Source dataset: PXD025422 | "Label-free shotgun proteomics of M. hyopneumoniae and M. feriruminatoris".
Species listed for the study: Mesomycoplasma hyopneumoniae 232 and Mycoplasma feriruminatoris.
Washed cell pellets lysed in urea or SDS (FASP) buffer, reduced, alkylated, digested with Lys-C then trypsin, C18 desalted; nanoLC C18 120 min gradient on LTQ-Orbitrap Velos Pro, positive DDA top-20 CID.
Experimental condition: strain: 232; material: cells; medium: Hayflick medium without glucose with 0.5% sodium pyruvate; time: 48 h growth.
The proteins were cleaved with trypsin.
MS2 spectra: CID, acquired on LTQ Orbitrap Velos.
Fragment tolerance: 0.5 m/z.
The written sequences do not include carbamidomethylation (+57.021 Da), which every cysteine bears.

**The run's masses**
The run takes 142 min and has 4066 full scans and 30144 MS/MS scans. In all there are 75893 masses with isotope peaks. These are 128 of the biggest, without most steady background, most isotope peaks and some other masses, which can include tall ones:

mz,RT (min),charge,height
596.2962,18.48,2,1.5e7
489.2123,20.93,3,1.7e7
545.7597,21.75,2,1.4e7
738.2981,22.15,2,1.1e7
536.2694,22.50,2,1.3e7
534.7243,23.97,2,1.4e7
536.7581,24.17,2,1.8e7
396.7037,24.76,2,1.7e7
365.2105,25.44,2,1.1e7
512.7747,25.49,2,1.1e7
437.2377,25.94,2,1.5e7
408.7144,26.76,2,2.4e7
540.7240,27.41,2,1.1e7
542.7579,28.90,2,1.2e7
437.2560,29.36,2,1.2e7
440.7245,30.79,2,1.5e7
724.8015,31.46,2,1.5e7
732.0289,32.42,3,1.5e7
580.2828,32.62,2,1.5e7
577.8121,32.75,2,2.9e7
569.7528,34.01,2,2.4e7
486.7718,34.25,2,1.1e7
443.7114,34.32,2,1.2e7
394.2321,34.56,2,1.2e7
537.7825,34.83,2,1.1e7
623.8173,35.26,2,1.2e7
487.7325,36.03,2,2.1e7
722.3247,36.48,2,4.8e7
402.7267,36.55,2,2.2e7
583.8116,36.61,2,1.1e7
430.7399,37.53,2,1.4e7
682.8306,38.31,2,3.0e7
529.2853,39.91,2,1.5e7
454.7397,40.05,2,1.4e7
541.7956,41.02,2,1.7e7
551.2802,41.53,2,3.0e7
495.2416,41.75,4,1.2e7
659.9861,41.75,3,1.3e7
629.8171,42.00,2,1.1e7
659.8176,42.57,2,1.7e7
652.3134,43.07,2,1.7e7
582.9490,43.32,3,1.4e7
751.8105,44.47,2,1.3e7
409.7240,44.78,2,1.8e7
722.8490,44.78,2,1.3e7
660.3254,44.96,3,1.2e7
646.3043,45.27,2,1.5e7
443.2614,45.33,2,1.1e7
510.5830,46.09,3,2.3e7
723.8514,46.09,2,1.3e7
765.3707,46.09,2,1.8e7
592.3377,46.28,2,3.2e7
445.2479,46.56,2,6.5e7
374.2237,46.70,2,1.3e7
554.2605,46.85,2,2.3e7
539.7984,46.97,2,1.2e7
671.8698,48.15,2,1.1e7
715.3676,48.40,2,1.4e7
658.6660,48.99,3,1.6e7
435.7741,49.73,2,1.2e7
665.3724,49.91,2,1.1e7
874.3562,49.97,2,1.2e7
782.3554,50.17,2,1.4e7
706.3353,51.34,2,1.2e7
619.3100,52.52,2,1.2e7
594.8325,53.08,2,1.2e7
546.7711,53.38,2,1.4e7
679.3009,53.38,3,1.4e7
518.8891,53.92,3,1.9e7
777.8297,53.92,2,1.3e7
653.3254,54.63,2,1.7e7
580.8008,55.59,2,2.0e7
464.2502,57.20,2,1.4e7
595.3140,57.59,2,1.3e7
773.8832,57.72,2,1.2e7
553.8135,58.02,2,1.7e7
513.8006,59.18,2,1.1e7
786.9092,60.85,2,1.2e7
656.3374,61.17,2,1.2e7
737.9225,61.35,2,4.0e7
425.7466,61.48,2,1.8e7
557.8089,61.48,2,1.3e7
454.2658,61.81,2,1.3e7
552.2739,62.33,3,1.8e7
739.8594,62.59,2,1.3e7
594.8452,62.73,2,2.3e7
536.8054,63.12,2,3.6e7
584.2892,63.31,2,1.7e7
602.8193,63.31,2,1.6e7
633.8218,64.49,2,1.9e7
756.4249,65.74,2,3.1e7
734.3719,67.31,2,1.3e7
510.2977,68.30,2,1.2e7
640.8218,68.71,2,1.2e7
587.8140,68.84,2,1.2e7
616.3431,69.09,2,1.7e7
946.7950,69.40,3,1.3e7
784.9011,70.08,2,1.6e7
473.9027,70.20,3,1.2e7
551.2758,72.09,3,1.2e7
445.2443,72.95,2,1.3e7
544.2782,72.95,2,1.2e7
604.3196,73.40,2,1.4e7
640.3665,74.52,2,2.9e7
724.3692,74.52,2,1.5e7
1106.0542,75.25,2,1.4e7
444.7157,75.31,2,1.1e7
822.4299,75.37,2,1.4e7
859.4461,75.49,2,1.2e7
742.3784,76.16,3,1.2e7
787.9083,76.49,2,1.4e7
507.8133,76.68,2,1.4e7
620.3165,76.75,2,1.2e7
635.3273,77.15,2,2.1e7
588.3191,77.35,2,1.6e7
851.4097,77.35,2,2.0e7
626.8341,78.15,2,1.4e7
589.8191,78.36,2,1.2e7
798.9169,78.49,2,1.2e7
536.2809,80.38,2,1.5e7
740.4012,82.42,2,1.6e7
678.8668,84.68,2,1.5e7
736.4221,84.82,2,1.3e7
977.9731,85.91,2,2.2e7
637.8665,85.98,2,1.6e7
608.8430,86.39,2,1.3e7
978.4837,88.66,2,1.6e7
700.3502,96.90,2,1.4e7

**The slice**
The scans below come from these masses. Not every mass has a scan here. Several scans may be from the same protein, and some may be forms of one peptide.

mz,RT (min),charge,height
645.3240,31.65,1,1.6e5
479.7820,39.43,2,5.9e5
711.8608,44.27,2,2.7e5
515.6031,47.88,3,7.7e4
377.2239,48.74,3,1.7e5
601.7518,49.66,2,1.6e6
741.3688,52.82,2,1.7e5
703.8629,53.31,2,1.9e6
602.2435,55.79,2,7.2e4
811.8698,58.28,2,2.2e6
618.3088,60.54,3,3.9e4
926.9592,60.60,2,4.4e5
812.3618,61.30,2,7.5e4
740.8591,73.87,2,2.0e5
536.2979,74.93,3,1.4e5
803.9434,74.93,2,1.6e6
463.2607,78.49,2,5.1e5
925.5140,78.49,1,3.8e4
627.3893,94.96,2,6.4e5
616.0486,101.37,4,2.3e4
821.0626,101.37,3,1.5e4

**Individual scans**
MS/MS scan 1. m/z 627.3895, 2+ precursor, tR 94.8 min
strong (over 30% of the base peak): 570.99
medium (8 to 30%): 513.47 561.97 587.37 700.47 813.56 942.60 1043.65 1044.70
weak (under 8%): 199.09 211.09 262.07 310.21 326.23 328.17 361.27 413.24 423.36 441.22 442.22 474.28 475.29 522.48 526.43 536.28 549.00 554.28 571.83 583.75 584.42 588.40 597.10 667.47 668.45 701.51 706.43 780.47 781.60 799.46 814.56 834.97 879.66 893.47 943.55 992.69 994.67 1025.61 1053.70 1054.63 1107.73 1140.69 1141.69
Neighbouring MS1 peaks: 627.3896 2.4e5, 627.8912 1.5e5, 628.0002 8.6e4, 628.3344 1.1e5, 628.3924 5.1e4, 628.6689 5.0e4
Peptide call: IPTELLLIVDK
Match probability: 0.99
Also possible: none
Protein: Lon protease (lon, Q600B5, Mesomycoplasma hyopneumoniae)
Fragment matches: 262.07: y2, 361.27: y3, 441.22: b4, 442.22: b4 13C, 474.28: y4, 475.29: y4 13C, 513.47: y9-H2O++, 554.28: b5, 561.97: y10-H2O++, 570.99: y10++, 587.37: y5, 588.40: y5 13C, 667.47: b6, 668.45: b6 13C, 700.47: y6, 701.51: y6 13C, 780.47: b7, 781.60: b7 13C, 813.56: y7, 814.56: y7 13C, 942.60: y8, 943.55: y8 13C, 992.69: b9, 1043.65: y9, 1044.70: y9 13C, 1140.69: y10, 1141.69: y10 13C

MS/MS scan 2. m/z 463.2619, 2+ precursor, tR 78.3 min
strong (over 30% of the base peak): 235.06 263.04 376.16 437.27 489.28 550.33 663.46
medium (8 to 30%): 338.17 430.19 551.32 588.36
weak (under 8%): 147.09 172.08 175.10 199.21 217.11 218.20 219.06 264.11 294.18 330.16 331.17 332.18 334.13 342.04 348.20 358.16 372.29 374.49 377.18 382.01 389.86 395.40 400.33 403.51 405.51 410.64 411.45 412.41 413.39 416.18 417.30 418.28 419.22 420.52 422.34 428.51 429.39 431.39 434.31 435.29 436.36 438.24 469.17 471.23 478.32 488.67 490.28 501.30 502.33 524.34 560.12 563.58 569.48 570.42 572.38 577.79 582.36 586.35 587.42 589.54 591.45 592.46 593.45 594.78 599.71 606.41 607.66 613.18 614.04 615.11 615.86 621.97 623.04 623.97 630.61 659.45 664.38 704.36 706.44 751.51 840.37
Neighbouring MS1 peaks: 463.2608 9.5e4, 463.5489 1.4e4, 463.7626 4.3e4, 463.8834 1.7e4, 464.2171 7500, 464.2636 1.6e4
Peptide call: DFLIVYR
Match probability: 0.99
Also possible: none
Protein: Lon protease (lon, Q600B5, Mesomycoplasma hyopneumoniae)
Fragment matches: 175.10: y1, 235.06: a2, 263.04: b2, 338.17: y2, 348.20: a3, 358.16: b3-H2O, 376.16: b3, 377.18: b3 13C, 437.27: y3, 438.24: y3 13C, 471.23: b4-H2O, 489.28: b4, 490.28: b4 13C, 550.33: y4, 551.32: y4 13C, 570.42: b5-H2O, 588.36: b5, 589.54: b5 13C, 663.46: y5, 664.38: y5 13C, 751.51: b6

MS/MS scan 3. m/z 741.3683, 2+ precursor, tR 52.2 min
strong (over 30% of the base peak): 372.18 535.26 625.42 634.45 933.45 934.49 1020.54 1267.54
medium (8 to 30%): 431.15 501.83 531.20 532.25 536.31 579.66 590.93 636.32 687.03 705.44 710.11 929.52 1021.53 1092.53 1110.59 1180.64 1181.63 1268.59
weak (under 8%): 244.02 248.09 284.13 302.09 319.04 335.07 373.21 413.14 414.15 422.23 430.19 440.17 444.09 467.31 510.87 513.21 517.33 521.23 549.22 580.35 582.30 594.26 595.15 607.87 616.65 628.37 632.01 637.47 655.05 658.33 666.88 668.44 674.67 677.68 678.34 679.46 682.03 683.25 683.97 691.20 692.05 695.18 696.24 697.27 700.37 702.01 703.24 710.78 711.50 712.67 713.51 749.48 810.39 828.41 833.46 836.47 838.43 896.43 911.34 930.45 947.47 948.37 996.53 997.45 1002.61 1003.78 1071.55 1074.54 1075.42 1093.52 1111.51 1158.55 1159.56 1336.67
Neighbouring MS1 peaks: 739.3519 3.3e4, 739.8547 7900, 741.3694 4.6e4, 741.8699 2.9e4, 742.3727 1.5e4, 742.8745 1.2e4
Peptide call: TLSCSPSLTYPQK
Match probability: 0.99
Also possible: none
Protein: Lon protease (lon, Q600B5, Mesomycoplasma hyopneumoniae)
Fragment matches: 284.13: b3-H2O, 302.09: b3, 372.18: y3, 373.21: y3 13C, 444.09: b4-H2O, 501.83: y9-H2O++, 517.33: y4-H2O, 521.23: a5, 531.20: b5-H2O, 535.26: y4, 536.31: y4 13C, 549.22: b5, 590.93: y10++, 625.42: y11-H2O++, 634.45: y11++, 636.32: y5, 637.47: y5 13C, 749.48: y6, 828.41: b8-H2O, 836.47: y7, 929.52: b9-H2O, 930.45: b9-H2O 13C, 933.45: y8, 934.49: y8 13C, 947.47: b9, 1020.54: y9, 1021.53: y9 13C, 1092.53: b10-H2O, 1093.52: b10-H2O 13C, 1110.59: b10, 1111.51: b10 13C, 1180.64: y10, 1181.63: y10 13C, 1267.54: y11, 1268.59: y11 13C

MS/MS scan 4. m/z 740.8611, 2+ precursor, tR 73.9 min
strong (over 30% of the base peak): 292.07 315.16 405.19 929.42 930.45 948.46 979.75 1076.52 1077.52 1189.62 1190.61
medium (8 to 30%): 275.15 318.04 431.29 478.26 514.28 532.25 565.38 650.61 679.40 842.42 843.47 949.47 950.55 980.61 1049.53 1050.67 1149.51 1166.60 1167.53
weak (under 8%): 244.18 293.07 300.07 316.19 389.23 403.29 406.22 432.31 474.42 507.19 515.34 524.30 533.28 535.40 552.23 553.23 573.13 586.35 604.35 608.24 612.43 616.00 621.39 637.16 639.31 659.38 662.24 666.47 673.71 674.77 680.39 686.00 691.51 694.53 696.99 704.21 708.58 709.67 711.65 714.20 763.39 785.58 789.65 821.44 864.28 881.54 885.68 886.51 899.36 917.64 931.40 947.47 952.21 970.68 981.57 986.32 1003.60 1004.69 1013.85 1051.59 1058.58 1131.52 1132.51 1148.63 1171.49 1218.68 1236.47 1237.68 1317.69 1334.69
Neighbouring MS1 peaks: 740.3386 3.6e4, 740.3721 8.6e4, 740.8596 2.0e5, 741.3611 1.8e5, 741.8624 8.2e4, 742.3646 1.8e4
Peptide call: YQLFSYNSYPAK
Match probability: 0.99
Also possible: none
Protein: Lon protease (lon, Q600B5, Mesomycoplasma hyopneumoniae)
Fragment matches: 275.15: b2-NH3, 292.07: b2, 315.16: y3, 405.19: b3, 406.22: b3 13C, 478.26: y4, 524.30: a4, 552.23: b4, 565.38: y5, 621.39: b5-H2O, 639.31: b5, 679.40: y6, 680.39: y6 13C, 842.42: y7, 843.47: y7 13C, 899.36: b7-NH3, 929.42: y8, 930.45: y8 13C, 1003.60: b8, 1004.69: b8 13C, 1058.58: y9-H2O, 1076.52: y9, 1077.52: y9 13C, 1149.51: b9-NH3, 1166.60: b9, 1167.53: b9 13C, 1171.49: y10-H2O, 1189.62: y10, 1190.61: y10 13C, 1317.69: y11, 1334.69: b11

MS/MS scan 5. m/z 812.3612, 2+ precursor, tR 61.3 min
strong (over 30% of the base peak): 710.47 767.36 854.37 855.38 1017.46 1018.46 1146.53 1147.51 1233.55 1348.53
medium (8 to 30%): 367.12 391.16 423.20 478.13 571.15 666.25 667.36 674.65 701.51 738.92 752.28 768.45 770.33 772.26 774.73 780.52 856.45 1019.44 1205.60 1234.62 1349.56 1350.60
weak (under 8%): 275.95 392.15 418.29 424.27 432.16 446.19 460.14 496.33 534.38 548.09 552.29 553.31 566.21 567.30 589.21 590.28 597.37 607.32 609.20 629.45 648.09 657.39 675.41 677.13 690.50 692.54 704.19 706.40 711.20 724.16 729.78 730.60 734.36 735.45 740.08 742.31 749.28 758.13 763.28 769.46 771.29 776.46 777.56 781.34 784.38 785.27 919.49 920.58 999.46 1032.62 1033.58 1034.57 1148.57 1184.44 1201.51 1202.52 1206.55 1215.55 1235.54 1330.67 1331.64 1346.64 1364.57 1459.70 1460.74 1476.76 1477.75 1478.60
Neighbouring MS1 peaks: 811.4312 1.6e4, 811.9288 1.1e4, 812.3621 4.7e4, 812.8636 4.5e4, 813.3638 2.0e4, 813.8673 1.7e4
Peptide call: FGAN(+0.98)SEYSTNEYIK
Match probability: 0.99
Also possible: none
Protein: Lon protease (lon, Q600B5, Mesomycoplasma hyopneumoniae)
Fragment matches: 391.16: b4, 392.15: b4 13C, 423.20: y3, 424.27: y3 13C, 460.14: b5-H2O, 478.13: b5, 552.29: y4, 589.21: b6-H2O, 607.32: b6, 666.25: y5, 667.36: y5 13C, 674.65: y11++, 701.51: y12-H2O++, 710.47: y12++, 738.92: y13++, 742.31: a7, 752.28: b7-H2O, 767.36: y6, 768.45: y6 13C, 770.33: b7, 771.29: b7 13C, 854.37: y7, 855.38: y7 13C, 999.46: y8-H2O, 1017.46: y8, 1018.46: y8 13C, 1146.53: y9, 1147.51: y9 13C, 1184.44: b11-NH3, 1201.51: b11, 1202.52: b11 13C, 1215.55: y10-H2O, 1233.55: y10, 1234.62: y10 13C, 1348.53: y11, 1349.56: y11 13C, 1364.57: b12, 1476.76: y13

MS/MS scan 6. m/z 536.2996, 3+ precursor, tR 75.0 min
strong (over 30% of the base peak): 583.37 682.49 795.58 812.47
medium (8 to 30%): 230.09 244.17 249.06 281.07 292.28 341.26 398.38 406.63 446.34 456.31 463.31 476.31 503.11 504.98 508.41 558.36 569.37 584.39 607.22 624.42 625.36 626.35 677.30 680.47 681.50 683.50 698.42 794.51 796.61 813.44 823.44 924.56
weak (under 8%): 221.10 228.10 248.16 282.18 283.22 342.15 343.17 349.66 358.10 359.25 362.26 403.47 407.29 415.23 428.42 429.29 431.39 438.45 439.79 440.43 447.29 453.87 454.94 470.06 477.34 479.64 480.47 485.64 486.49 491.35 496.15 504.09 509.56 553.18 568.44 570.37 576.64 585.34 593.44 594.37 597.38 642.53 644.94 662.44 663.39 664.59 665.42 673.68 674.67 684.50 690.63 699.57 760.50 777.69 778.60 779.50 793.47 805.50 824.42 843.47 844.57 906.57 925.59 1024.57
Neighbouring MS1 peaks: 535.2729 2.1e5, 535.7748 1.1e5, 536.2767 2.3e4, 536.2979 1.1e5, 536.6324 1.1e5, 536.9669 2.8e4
Peptide call: VQLVELINDPQNPK
Match probability: 0.99
Also possible: none
Protein: Lon protease (lon, Q600B5, Mesomycoplasma hyopneumoniae)
Fragment matches: 228.10: b2, 244.17: y2, 292.28: y5++, 341.26: b3, 406.63: y7++, 440.43: b4, 446.34: b8-H2O++, 463.31: y8++, 569.37: b5, 570.37: b5 13C, 583.37: y5, 680.47: y6-H2O, 682.49: b6 or b12++, 698.42: y6, 699.57: y6 13C, 795.58: b7, 796.61: b7 13C, 812.47: y7, 813.44: y7 13C, 1024.57: b9

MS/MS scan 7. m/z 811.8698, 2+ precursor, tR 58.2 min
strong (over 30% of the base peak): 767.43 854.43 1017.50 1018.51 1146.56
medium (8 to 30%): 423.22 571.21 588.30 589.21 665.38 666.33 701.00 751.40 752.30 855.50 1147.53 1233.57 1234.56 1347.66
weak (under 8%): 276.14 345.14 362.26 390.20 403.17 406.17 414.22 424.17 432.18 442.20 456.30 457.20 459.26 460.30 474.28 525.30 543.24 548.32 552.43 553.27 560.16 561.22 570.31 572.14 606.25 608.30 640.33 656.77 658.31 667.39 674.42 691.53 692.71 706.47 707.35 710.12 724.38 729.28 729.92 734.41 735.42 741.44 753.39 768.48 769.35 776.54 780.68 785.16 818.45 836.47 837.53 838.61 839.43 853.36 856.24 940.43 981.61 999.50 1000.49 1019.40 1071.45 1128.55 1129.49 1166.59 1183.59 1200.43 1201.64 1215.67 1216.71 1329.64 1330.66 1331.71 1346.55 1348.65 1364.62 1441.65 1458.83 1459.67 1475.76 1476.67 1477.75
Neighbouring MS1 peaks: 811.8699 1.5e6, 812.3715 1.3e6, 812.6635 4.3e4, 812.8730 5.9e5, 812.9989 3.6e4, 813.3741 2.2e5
Against scan 5, the neutral mass is about 0.98 Da lighter. Shared peaks include scan 5's y3, y4, y5, y6, y7, y8, y9 and y10.
Peptide call: FGANSEYSTNEYIK
Match probability: 0.99
Also possible: none
Protein: Lon protease (lon, Q600B5, Mesomycoplasma hyopneumoniae)
Fragment matches: 276.14: b3, 390.20: b4, 423.22: y3, 424.17: y3 13C, 459.26: b5-H2O, 552.43: y4, 588.30: b6-H2O, 589.21: b6-NH3, 606.25: b6, 665.38: y11-H2O++, 666.33: y5, 667.39: y5 13C, 701.00: y12-H2O++, 751.40: b7-H2O, 752.30: b7-NH3, 753.39: b7-NH3 13C, 767.43: y6, 768.48: y6 13C, 769.35: b7, 836.47: y7-H2O, 854.43: y7, 855.50: y7 13C, 940.43: b9-NH3, 999.50: y8-H2O, 1017.50: y8, 1018.51: y8 13C, 1071.45: b10, 1128.55: y9-H2O, 1146.56: y9, 1147.53: y9 13C, 1200.43: b11, 1233.57: y10, 1234.56: y10 13C, 1329.64: y11-H2O, 1330.66: y11-NH3, 1331.71: y11-NH3 13C, 1346.55: b12-NH3, 1347.66: y11, 1348.65: y11 13C, 1459.67: b13-NH3, 1475.76: y13, 1476.67: b13, 1477.75: b13 13C

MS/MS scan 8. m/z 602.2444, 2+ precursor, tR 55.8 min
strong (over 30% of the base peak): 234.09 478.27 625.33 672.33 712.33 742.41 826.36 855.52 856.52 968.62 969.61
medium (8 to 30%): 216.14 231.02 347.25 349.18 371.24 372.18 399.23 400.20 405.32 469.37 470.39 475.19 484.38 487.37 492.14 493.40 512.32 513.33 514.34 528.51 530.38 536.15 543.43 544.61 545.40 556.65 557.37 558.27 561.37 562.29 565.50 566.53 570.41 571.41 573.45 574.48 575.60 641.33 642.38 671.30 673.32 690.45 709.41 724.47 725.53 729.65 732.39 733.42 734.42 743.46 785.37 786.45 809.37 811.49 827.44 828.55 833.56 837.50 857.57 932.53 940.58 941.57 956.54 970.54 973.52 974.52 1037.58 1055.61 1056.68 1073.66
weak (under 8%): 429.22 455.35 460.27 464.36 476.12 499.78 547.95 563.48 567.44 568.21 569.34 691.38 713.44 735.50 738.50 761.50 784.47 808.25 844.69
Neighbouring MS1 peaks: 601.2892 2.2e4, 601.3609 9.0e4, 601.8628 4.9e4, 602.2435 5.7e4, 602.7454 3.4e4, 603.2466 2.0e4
Peptide call: N(+0.98)DFNSFEDSK
Match probability: 0.95
Also possible: none
Protein: Lon protease (lon, Q600B5, Mesomycoplasma hyopneumoniae)
Fragment matches: 216.14: y2-H2O, 231.02: b2, 234.09: y2, 349.18: y3, 460.27: y4-H2O, 464.36: a4, 475.19: b4-NH3, 478.27: y4, 487.37: y8++, 492.14: b4, 625.33: y5, 712.33: y6, 713.44: y6 13C, 809.37: y7-NH3, 826.36: y7, 827.44: y7 13C, 855.52: b7, 856.52: b7 13C, 973.52: y8, 974.52: y8 13C

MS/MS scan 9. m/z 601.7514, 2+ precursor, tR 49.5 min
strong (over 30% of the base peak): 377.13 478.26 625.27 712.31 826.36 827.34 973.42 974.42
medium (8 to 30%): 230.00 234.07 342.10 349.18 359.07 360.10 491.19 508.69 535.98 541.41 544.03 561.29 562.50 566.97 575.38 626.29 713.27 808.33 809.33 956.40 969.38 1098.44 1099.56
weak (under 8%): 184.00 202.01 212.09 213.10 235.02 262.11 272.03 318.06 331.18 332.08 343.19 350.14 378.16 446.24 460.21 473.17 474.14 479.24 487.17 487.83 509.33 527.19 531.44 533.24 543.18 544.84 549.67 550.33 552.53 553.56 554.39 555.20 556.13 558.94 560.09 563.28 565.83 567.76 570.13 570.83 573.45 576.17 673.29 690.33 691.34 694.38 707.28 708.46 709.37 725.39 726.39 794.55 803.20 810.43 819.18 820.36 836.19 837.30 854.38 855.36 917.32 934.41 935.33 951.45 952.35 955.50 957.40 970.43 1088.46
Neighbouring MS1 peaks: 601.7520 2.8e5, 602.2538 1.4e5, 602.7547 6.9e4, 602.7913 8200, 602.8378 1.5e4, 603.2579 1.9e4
Compared with scan 8, the neutral mass is about 0.99 Da lighter. Shared peaks include that scan's y2, y4, y5, y6, y7 and y8.
Peptide call: NDFNSFEDSK
Match probability: 0.99
Also possible: none
Protein: Lon protease (lon, Q600B5, Mesomycoplasma hyopneumoniae)
Fragment matches: 202.01: a2, 212.09: b2-H2O, 230.00: b2, 234.07: y2, 331.18: y3-H2O, 349.18: y3 or a3, 359.07: b3-H2O, 377.13: b3, 378.16: b3 13C, 460.21: y4-H2O, 473.17: b4-H2O, 474.14: b4-NH3, 478.26: y4, 479.24: y4 13C, 491.19: b4, 561.29: b5-NH3, 625.27: y5, 626.29: y5 13C, 694.38: y6-H2O, 707.28: b6-H2O, 712.31: y6, 713.27: y6 13C, 725.39: b6, 808.33: y7-H2O, 809.33: y7-NH3, 810.43: y7-NH3 13C, 826.36: y7, 827.34: y7 13C, 837.30: b7-NH3, 854.38: b7, 952.35: b8-NH3, 955.50: y8-H2O, 956.40: y8-NH3, 957.40: y8-NH3 13C, 969.38: b8, 970.43: b8 13C, 973.42: y8, 974.42: y8 13C, 1088.46: y9

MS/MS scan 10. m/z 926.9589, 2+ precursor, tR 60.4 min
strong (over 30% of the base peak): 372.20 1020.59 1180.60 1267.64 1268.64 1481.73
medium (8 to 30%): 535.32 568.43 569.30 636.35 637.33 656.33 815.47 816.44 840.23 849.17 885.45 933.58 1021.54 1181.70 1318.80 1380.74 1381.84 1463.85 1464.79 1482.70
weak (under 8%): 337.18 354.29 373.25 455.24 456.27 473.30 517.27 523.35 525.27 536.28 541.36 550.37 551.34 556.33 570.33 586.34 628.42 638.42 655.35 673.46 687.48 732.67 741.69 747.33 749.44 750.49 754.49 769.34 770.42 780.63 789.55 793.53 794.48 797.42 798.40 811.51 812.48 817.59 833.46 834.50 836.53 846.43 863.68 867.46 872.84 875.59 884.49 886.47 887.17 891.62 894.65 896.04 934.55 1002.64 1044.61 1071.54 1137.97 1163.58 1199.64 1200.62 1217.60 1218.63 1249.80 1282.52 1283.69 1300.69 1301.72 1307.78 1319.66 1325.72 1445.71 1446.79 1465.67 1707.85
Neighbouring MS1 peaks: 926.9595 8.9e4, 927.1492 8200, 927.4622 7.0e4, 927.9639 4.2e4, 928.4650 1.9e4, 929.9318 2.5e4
Against scan 3, this peptide measures about 371.18 Da heavier. Recurring here: scan 3's y4, y5, y6, y7, y8, y9, y10 and y11. Moved by the same mass: scan 3's b3 to 673.46 (b7 here), b9 to 1318.80 (b13 here).
Peptide call: GVTNTLSCSPSLTYPQK
Match probability: 0.99
Also possible: none
Protein: Lon protease (lon, Q600B5, Mesomycoplasma hyopneumoniae)
Fragment matches: 372.20: b4 or y3, 455.24: b5-H2O, 456.27: b5-NH3, 473.30: b5, 517.27: y4-H2O, 535.32: y4, 536.28: y4 13C, 568.43: b6-H2O, 569.30: b6-NH3, 570.33: b6-NH3 13C, 586.34: b6, 636.35: y5, 637.33: y5 13C, 655.35: b7-H2O, 656.33: b7-NH3, 673.46: b7, 749.44: y6, 750.49: y6 13C, 798.40: y14++, 815.47: b8-H2O, 816.44: b8-NH3, 817.59: b8-NH3 13C, 833.46: b8, 836.53: y7, 840.23: y15-H2O++, 849.17: y15++, 933.58: y8, 934.55: y8 13C, 1002.64: y9-H2O, 1020.59: y9, 1021.54: y9 13C, 1163.58: y10-NH3, 1180.60: y10, 1181.70: y10 13C, 1199.64: b12-H2O, 1217.60: b12, 1218.63: b12 13C, 1267.64: y11, 1268.64: y11 13C, 1300.69: b13-H2O, 1301.72: b13-NH3, 1318.80: b13, 1319.66: b13 13C, 1380.74: y12, 1381.84: y12 13C, 1463.85: y13-H2O or b14-H2O, 1481.73: y13, 1482.70: y13 13C

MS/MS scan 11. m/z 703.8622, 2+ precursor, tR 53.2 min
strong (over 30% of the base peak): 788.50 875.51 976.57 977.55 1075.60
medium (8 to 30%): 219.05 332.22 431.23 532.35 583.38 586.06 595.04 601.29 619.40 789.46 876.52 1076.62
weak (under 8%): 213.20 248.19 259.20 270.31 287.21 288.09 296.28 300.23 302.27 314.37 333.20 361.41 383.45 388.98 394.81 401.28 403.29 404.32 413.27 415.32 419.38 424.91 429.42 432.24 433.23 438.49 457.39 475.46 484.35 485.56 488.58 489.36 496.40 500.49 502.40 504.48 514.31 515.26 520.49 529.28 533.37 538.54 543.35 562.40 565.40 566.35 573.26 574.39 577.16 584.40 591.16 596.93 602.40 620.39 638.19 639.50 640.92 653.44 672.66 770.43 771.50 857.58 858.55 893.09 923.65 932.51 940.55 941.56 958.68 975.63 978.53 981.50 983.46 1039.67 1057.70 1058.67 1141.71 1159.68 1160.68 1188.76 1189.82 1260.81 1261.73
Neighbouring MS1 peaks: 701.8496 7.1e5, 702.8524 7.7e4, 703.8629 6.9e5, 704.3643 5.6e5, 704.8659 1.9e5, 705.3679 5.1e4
Peptide call: SMIVTSPESNITK
Match probability: 0.99
Also possible: none
Protein: Lon protease (lon, Q600B5, Mesomycoplasma hyopneumoniae)
Fragment matches: 219.05: b2, 248.19: y2, 314.37: b3-H2O, 332.22: b3, 403.29: a4, 413.27: b4-H2O, 431.23: b4, 432.24: b4 13C, 475.46: y4, 504.48: a5, 514.31: b5-H2O, 515.26: b5-H2O 13C, 532.35: b5, 533.37: b5 13C, 538.54: y10++, 562.40: y5, 586.06: y11-H2O++, 595.04: y11++, 601.29: b6-H2O, 602.40: b6-H2O 13C, 619.40: b6, 620.39: b6 13C, 771.50: y7-NH3, 788.50: y7, 789.46: y7 13C, 875.51: y8, 876.52: y8 13C, 976.57: y9, 977.55: y9 13C, 1057.70: y10-H2O, 1075.60: y10, 1076.62: y10 13C, 1159.68: b11, 1160.68: b11 13C, 1188.76: y11, 1189.82: y11 13C, 1260.81: b12

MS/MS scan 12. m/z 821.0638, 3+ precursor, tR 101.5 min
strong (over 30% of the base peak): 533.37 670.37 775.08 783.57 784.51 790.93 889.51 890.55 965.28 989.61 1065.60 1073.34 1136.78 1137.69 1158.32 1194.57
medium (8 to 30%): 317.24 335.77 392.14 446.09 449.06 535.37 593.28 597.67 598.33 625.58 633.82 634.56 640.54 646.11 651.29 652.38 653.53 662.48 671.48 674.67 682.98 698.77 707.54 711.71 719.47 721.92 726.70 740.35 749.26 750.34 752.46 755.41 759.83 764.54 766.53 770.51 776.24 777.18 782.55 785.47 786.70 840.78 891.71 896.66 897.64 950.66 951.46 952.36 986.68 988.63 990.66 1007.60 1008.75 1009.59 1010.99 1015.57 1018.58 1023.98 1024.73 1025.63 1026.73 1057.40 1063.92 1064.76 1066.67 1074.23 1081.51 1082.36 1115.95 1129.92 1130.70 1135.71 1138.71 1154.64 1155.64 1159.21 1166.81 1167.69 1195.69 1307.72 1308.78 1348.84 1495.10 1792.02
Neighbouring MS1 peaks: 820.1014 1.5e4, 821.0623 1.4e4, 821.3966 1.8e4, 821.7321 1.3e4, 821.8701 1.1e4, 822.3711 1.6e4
Peptide call: LGEDSRYEDEIEELLHSELGK
Match probability: 0.99
Also possible: none
Protein: Lon protease (lon, Q600B5, Mesomycoplasma hyopneumoniae)
Fragment matches: 317.24: y3, 335.77: y6++, 449.06: y8++, 533.37: y5, 634.56: y11++, 652.38: y6-H2O, 670.37: y6, 671.48: y6 13C, 783.57: y7 or b13++, 896.66: y8 or b15++, 965.28: b16++, 1007.60: y9-H2O, 1008.75: b17++, 1023.98: y17++, 1025.63: y9, 1026.73: y9 13C, 1065.60: b9, 1066.67: b9 13C, 1073.34: b18++, 1081.51: y18++, 1129.92: b19++, 1154.64: y10, 1155.64: y10 13C, 1158.32: b20++, 1194.57: b10, 1195.69: b10 13C, 1307.72: b11, 1308.78: b11 13C, 1792.02: b15

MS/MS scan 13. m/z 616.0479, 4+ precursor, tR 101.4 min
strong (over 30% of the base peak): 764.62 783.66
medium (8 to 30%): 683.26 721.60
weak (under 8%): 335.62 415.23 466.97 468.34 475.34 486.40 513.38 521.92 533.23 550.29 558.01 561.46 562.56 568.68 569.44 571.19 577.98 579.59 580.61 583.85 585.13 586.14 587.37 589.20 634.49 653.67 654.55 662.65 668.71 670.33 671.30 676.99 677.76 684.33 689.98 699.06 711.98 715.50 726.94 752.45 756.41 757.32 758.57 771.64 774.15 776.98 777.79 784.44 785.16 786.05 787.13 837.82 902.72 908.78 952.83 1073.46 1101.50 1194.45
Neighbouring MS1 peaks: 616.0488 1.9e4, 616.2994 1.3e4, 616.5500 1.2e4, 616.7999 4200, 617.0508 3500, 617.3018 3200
Peptide call: LGEDSRYEDEIEELLHSELGK
Match probability: 0.99
Also possible: none
Protein: Lon protease (lon, Q600B5, Mesomycoplasma hyopneumoniae)
Fragment matches: 513.38: y9++, 577.98: y10++, 634.49: y11++, 670.33: y6, 671.30: y6 13C, 683.26: y17+++, 699.06: y12++, 721.60: y18+++, 756.41: y13++, 764.62: y19+++

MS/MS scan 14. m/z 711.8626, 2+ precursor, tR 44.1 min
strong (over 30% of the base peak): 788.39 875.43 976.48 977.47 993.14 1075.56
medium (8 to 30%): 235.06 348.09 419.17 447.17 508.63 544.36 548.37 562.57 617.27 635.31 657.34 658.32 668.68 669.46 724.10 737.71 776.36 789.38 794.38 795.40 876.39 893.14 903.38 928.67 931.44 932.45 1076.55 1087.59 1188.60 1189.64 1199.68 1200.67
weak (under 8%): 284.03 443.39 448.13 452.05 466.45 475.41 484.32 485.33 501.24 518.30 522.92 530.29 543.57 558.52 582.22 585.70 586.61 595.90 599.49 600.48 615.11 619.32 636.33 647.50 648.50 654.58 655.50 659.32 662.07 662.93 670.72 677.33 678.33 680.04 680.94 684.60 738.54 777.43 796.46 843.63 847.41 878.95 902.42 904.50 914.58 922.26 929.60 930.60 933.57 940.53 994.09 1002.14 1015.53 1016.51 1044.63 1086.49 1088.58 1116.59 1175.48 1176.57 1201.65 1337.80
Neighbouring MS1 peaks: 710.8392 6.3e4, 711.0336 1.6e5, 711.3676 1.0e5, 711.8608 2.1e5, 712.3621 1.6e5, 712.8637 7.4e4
Compared with scan 11, this peptide measures about 16.00 Da heavier. Shared peaks include that scan's y4, y7, y8, y9, y10 and y11. Shifted by that mass: that scan's b2 to 235.06, b3 to 348.09, b4 to 447.17, b5 to 548.37, b6 to 635.31.
Peptide call: SM(+15.99)IVTSPESNITK
Match probability: 0.99
Also possible: none
Protein: Lon protease (lon, Q600B5, Mesomycoplasma hyopneumoniae)
Fragment matches: 235.06: b2, 348.09: b3, 419.17: a4, 447.17: b4, 448.13: b4 13C, 475.41: y4, 530.29: b5-H2O, 544.36: y5-H2O, 548.37: b5, 617.27: b6-H2O, 635.31: b6, 636.33: b6 13C, 788.39: y7, 789.38: y7 13C, 875.43: y8, 876.39: y8 13C, 976.48: y9, 977.47: y9 13C, 1075.56: y10, 1076.55: y10 13C, 1175.48: b11, 1176.57: b11 13C, 1188.60: y11, 1189.64: y11 13C

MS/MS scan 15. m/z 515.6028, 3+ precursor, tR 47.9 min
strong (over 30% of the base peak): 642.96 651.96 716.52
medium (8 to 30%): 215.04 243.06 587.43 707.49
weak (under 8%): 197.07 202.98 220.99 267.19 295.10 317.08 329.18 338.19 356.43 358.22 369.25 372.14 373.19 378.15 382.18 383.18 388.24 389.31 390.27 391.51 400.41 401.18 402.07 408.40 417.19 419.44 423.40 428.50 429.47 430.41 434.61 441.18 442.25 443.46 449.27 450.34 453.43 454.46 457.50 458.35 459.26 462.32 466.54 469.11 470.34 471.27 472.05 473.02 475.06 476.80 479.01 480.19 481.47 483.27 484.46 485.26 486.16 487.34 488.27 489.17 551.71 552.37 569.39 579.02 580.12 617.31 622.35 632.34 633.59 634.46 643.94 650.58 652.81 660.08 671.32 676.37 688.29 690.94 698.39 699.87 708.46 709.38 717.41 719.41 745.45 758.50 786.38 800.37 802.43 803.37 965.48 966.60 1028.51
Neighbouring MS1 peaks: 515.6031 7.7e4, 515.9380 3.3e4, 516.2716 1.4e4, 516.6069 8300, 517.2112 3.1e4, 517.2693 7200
Peptide call: LEEAHYGLDEIKK
Match probability: 0.99
Also possible: none
Protein: Lon protease (lon, Q600B5, Mesomycoplasma hyopneumoniae)
Fragment matches: 215.04: a2, 243.06: b2, 483.27: y8++, 580.12: b5, 587.43: y10++, 632.34: y5, 642.96: y11-H2O++, 651.96: y11++, 707.49: y12-H2O++, 716.52: y12++, 802.43: y7, 803.37: y7 13C, 965.48: y8, 966.60: y8 13C, 1028.51: b9

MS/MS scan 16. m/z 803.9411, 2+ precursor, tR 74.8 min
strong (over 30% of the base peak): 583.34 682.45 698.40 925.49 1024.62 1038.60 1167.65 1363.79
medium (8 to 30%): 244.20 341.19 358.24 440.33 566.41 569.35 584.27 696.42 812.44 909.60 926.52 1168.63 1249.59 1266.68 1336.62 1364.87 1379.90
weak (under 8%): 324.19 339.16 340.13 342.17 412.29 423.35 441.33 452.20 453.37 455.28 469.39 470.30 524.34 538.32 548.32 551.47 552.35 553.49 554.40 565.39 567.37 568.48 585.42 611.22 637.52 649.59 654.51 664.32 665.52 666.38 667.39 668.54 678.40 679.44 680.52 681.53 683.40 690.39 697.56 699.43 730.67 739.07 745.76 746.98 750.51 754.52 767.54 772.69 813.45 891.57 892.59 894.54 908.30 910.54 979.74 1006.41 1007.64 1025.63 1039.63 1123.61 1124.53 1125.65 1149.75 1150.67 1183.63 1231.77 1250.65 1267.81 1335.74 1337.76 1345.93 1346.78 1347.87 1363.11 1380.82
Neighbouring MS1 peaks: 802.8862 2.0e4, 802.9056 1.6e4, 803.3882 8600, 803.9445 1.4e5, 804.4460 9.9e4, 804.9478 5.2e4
Same neutral mass as scan 6, in a different charge state and at about the same time. Shared peaks include that scan's b4, b5, b9, y2, y5, y6 and y7.
Peptide call: VQLVELINDPQNPK
Match probability: 0.99
Also possible: none
Protein: Lon protease (lon, Q600B5, Mesomycoplasma hyopneumoniae)
Fragment matches: 244.20: y2, 324.19: b3-NH3, 341.19: b3 or y3-NH3, 358.24: y3, 412.29: a4, 423.35: b4-NH3, 440.33: b4, 441.33: b4 13C, 552.35: b5-NH3, 565.39: y5-H2O, 566.41: y5-NH3, 567.37: y5-NH3 13C, 569.35: b5, 583.34: y5, 584.27: y5 13C, 654.51: a6, 665.52: b6-NH3, 666.38: b6-NH3 13C, 682.45: b6, 683.40: b6 13C, 690.39: y12++, 698.40: y6, 699.43: y6 13C, 767.54: a7, 812.44: y7, 813.45: y7 13C, 891.57: b8-H2O, 892.59: b8-NH3, 909.60: b8, 910.54: b8 13C, 925.49: y8, 926.52: y8 13C, 1024.62: b9, 1025.63: b9 13C, 1038.60: y9, 1039.63: y9 13C, 1167.65: y10, 1168.63: y10 13C, 1231.77: b11-H2O, 1249.59: b11 or y11-NH3, 1266.68: y11, 1267.81: y11 13C, 1335.74: a12, 1346.78: b12-NH3, 1347.87: b12-NH3 13C, 1363.79: b12, 1364.87: b12 13C, 1379.90: y12, 1380.82: y12 13C

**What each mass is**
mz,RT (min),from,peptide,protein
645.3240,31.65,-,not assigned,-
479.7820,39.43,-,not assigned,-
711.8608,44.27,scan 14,SM(+15.99)IVTSPESNITK,lon
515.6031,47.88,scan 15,LEEAHYGLDEIKK,lon
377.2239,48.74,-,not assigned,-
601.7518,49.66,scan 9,NDFNSFEDSK,lon
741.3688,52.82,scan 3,TLSCSPSLTYPQK,lon
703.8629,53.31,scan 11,SMIVTSPESNITK,lon
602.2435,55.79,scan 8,N(+0.98)DFNSFEDSK,lon
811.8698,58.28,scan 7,FGANSEYSTNEYIK,lon
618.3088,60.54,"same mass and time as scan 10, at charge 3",GVTNTLSCSPSLTYPQK,lon
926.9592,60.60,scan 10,GVTNTLSCSPSLTYPQK,lon
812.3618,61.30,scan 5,FGAN(+0.98)SEYSTNEYIK,lon
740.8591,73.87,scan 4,YQLFSYNSYPAK,lon
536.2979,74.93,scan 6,VQLVELINDPQNPK,lon
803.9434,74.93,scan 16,VQLVELINDPQNPK,lon
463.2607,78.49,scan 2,DFLIVYR,lon
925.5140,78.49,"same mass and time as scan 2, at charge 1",DFLIVYR,lon
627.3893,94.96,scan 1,IPTELLLIVDK,lon
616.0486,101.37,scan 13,LGEDSRYEDEIEELLHSELGK,lon
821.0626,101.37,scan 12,LGEDSRYEDEIEELLHSELGK,lon

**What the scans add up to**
- Scans 1, 2, 3, 4, 5, 6, 7, 8, 9, 10, 11, 12, 13, 14, 15 and 16: 11 peptides of Lon protease (lon, Q600B5, Mesomycoplasma hyopneumoniae). These scans cover residues 52-58, 78-87, 154-167, 205-258, 307-327, 347-359 and 387-399 of its 870 residues.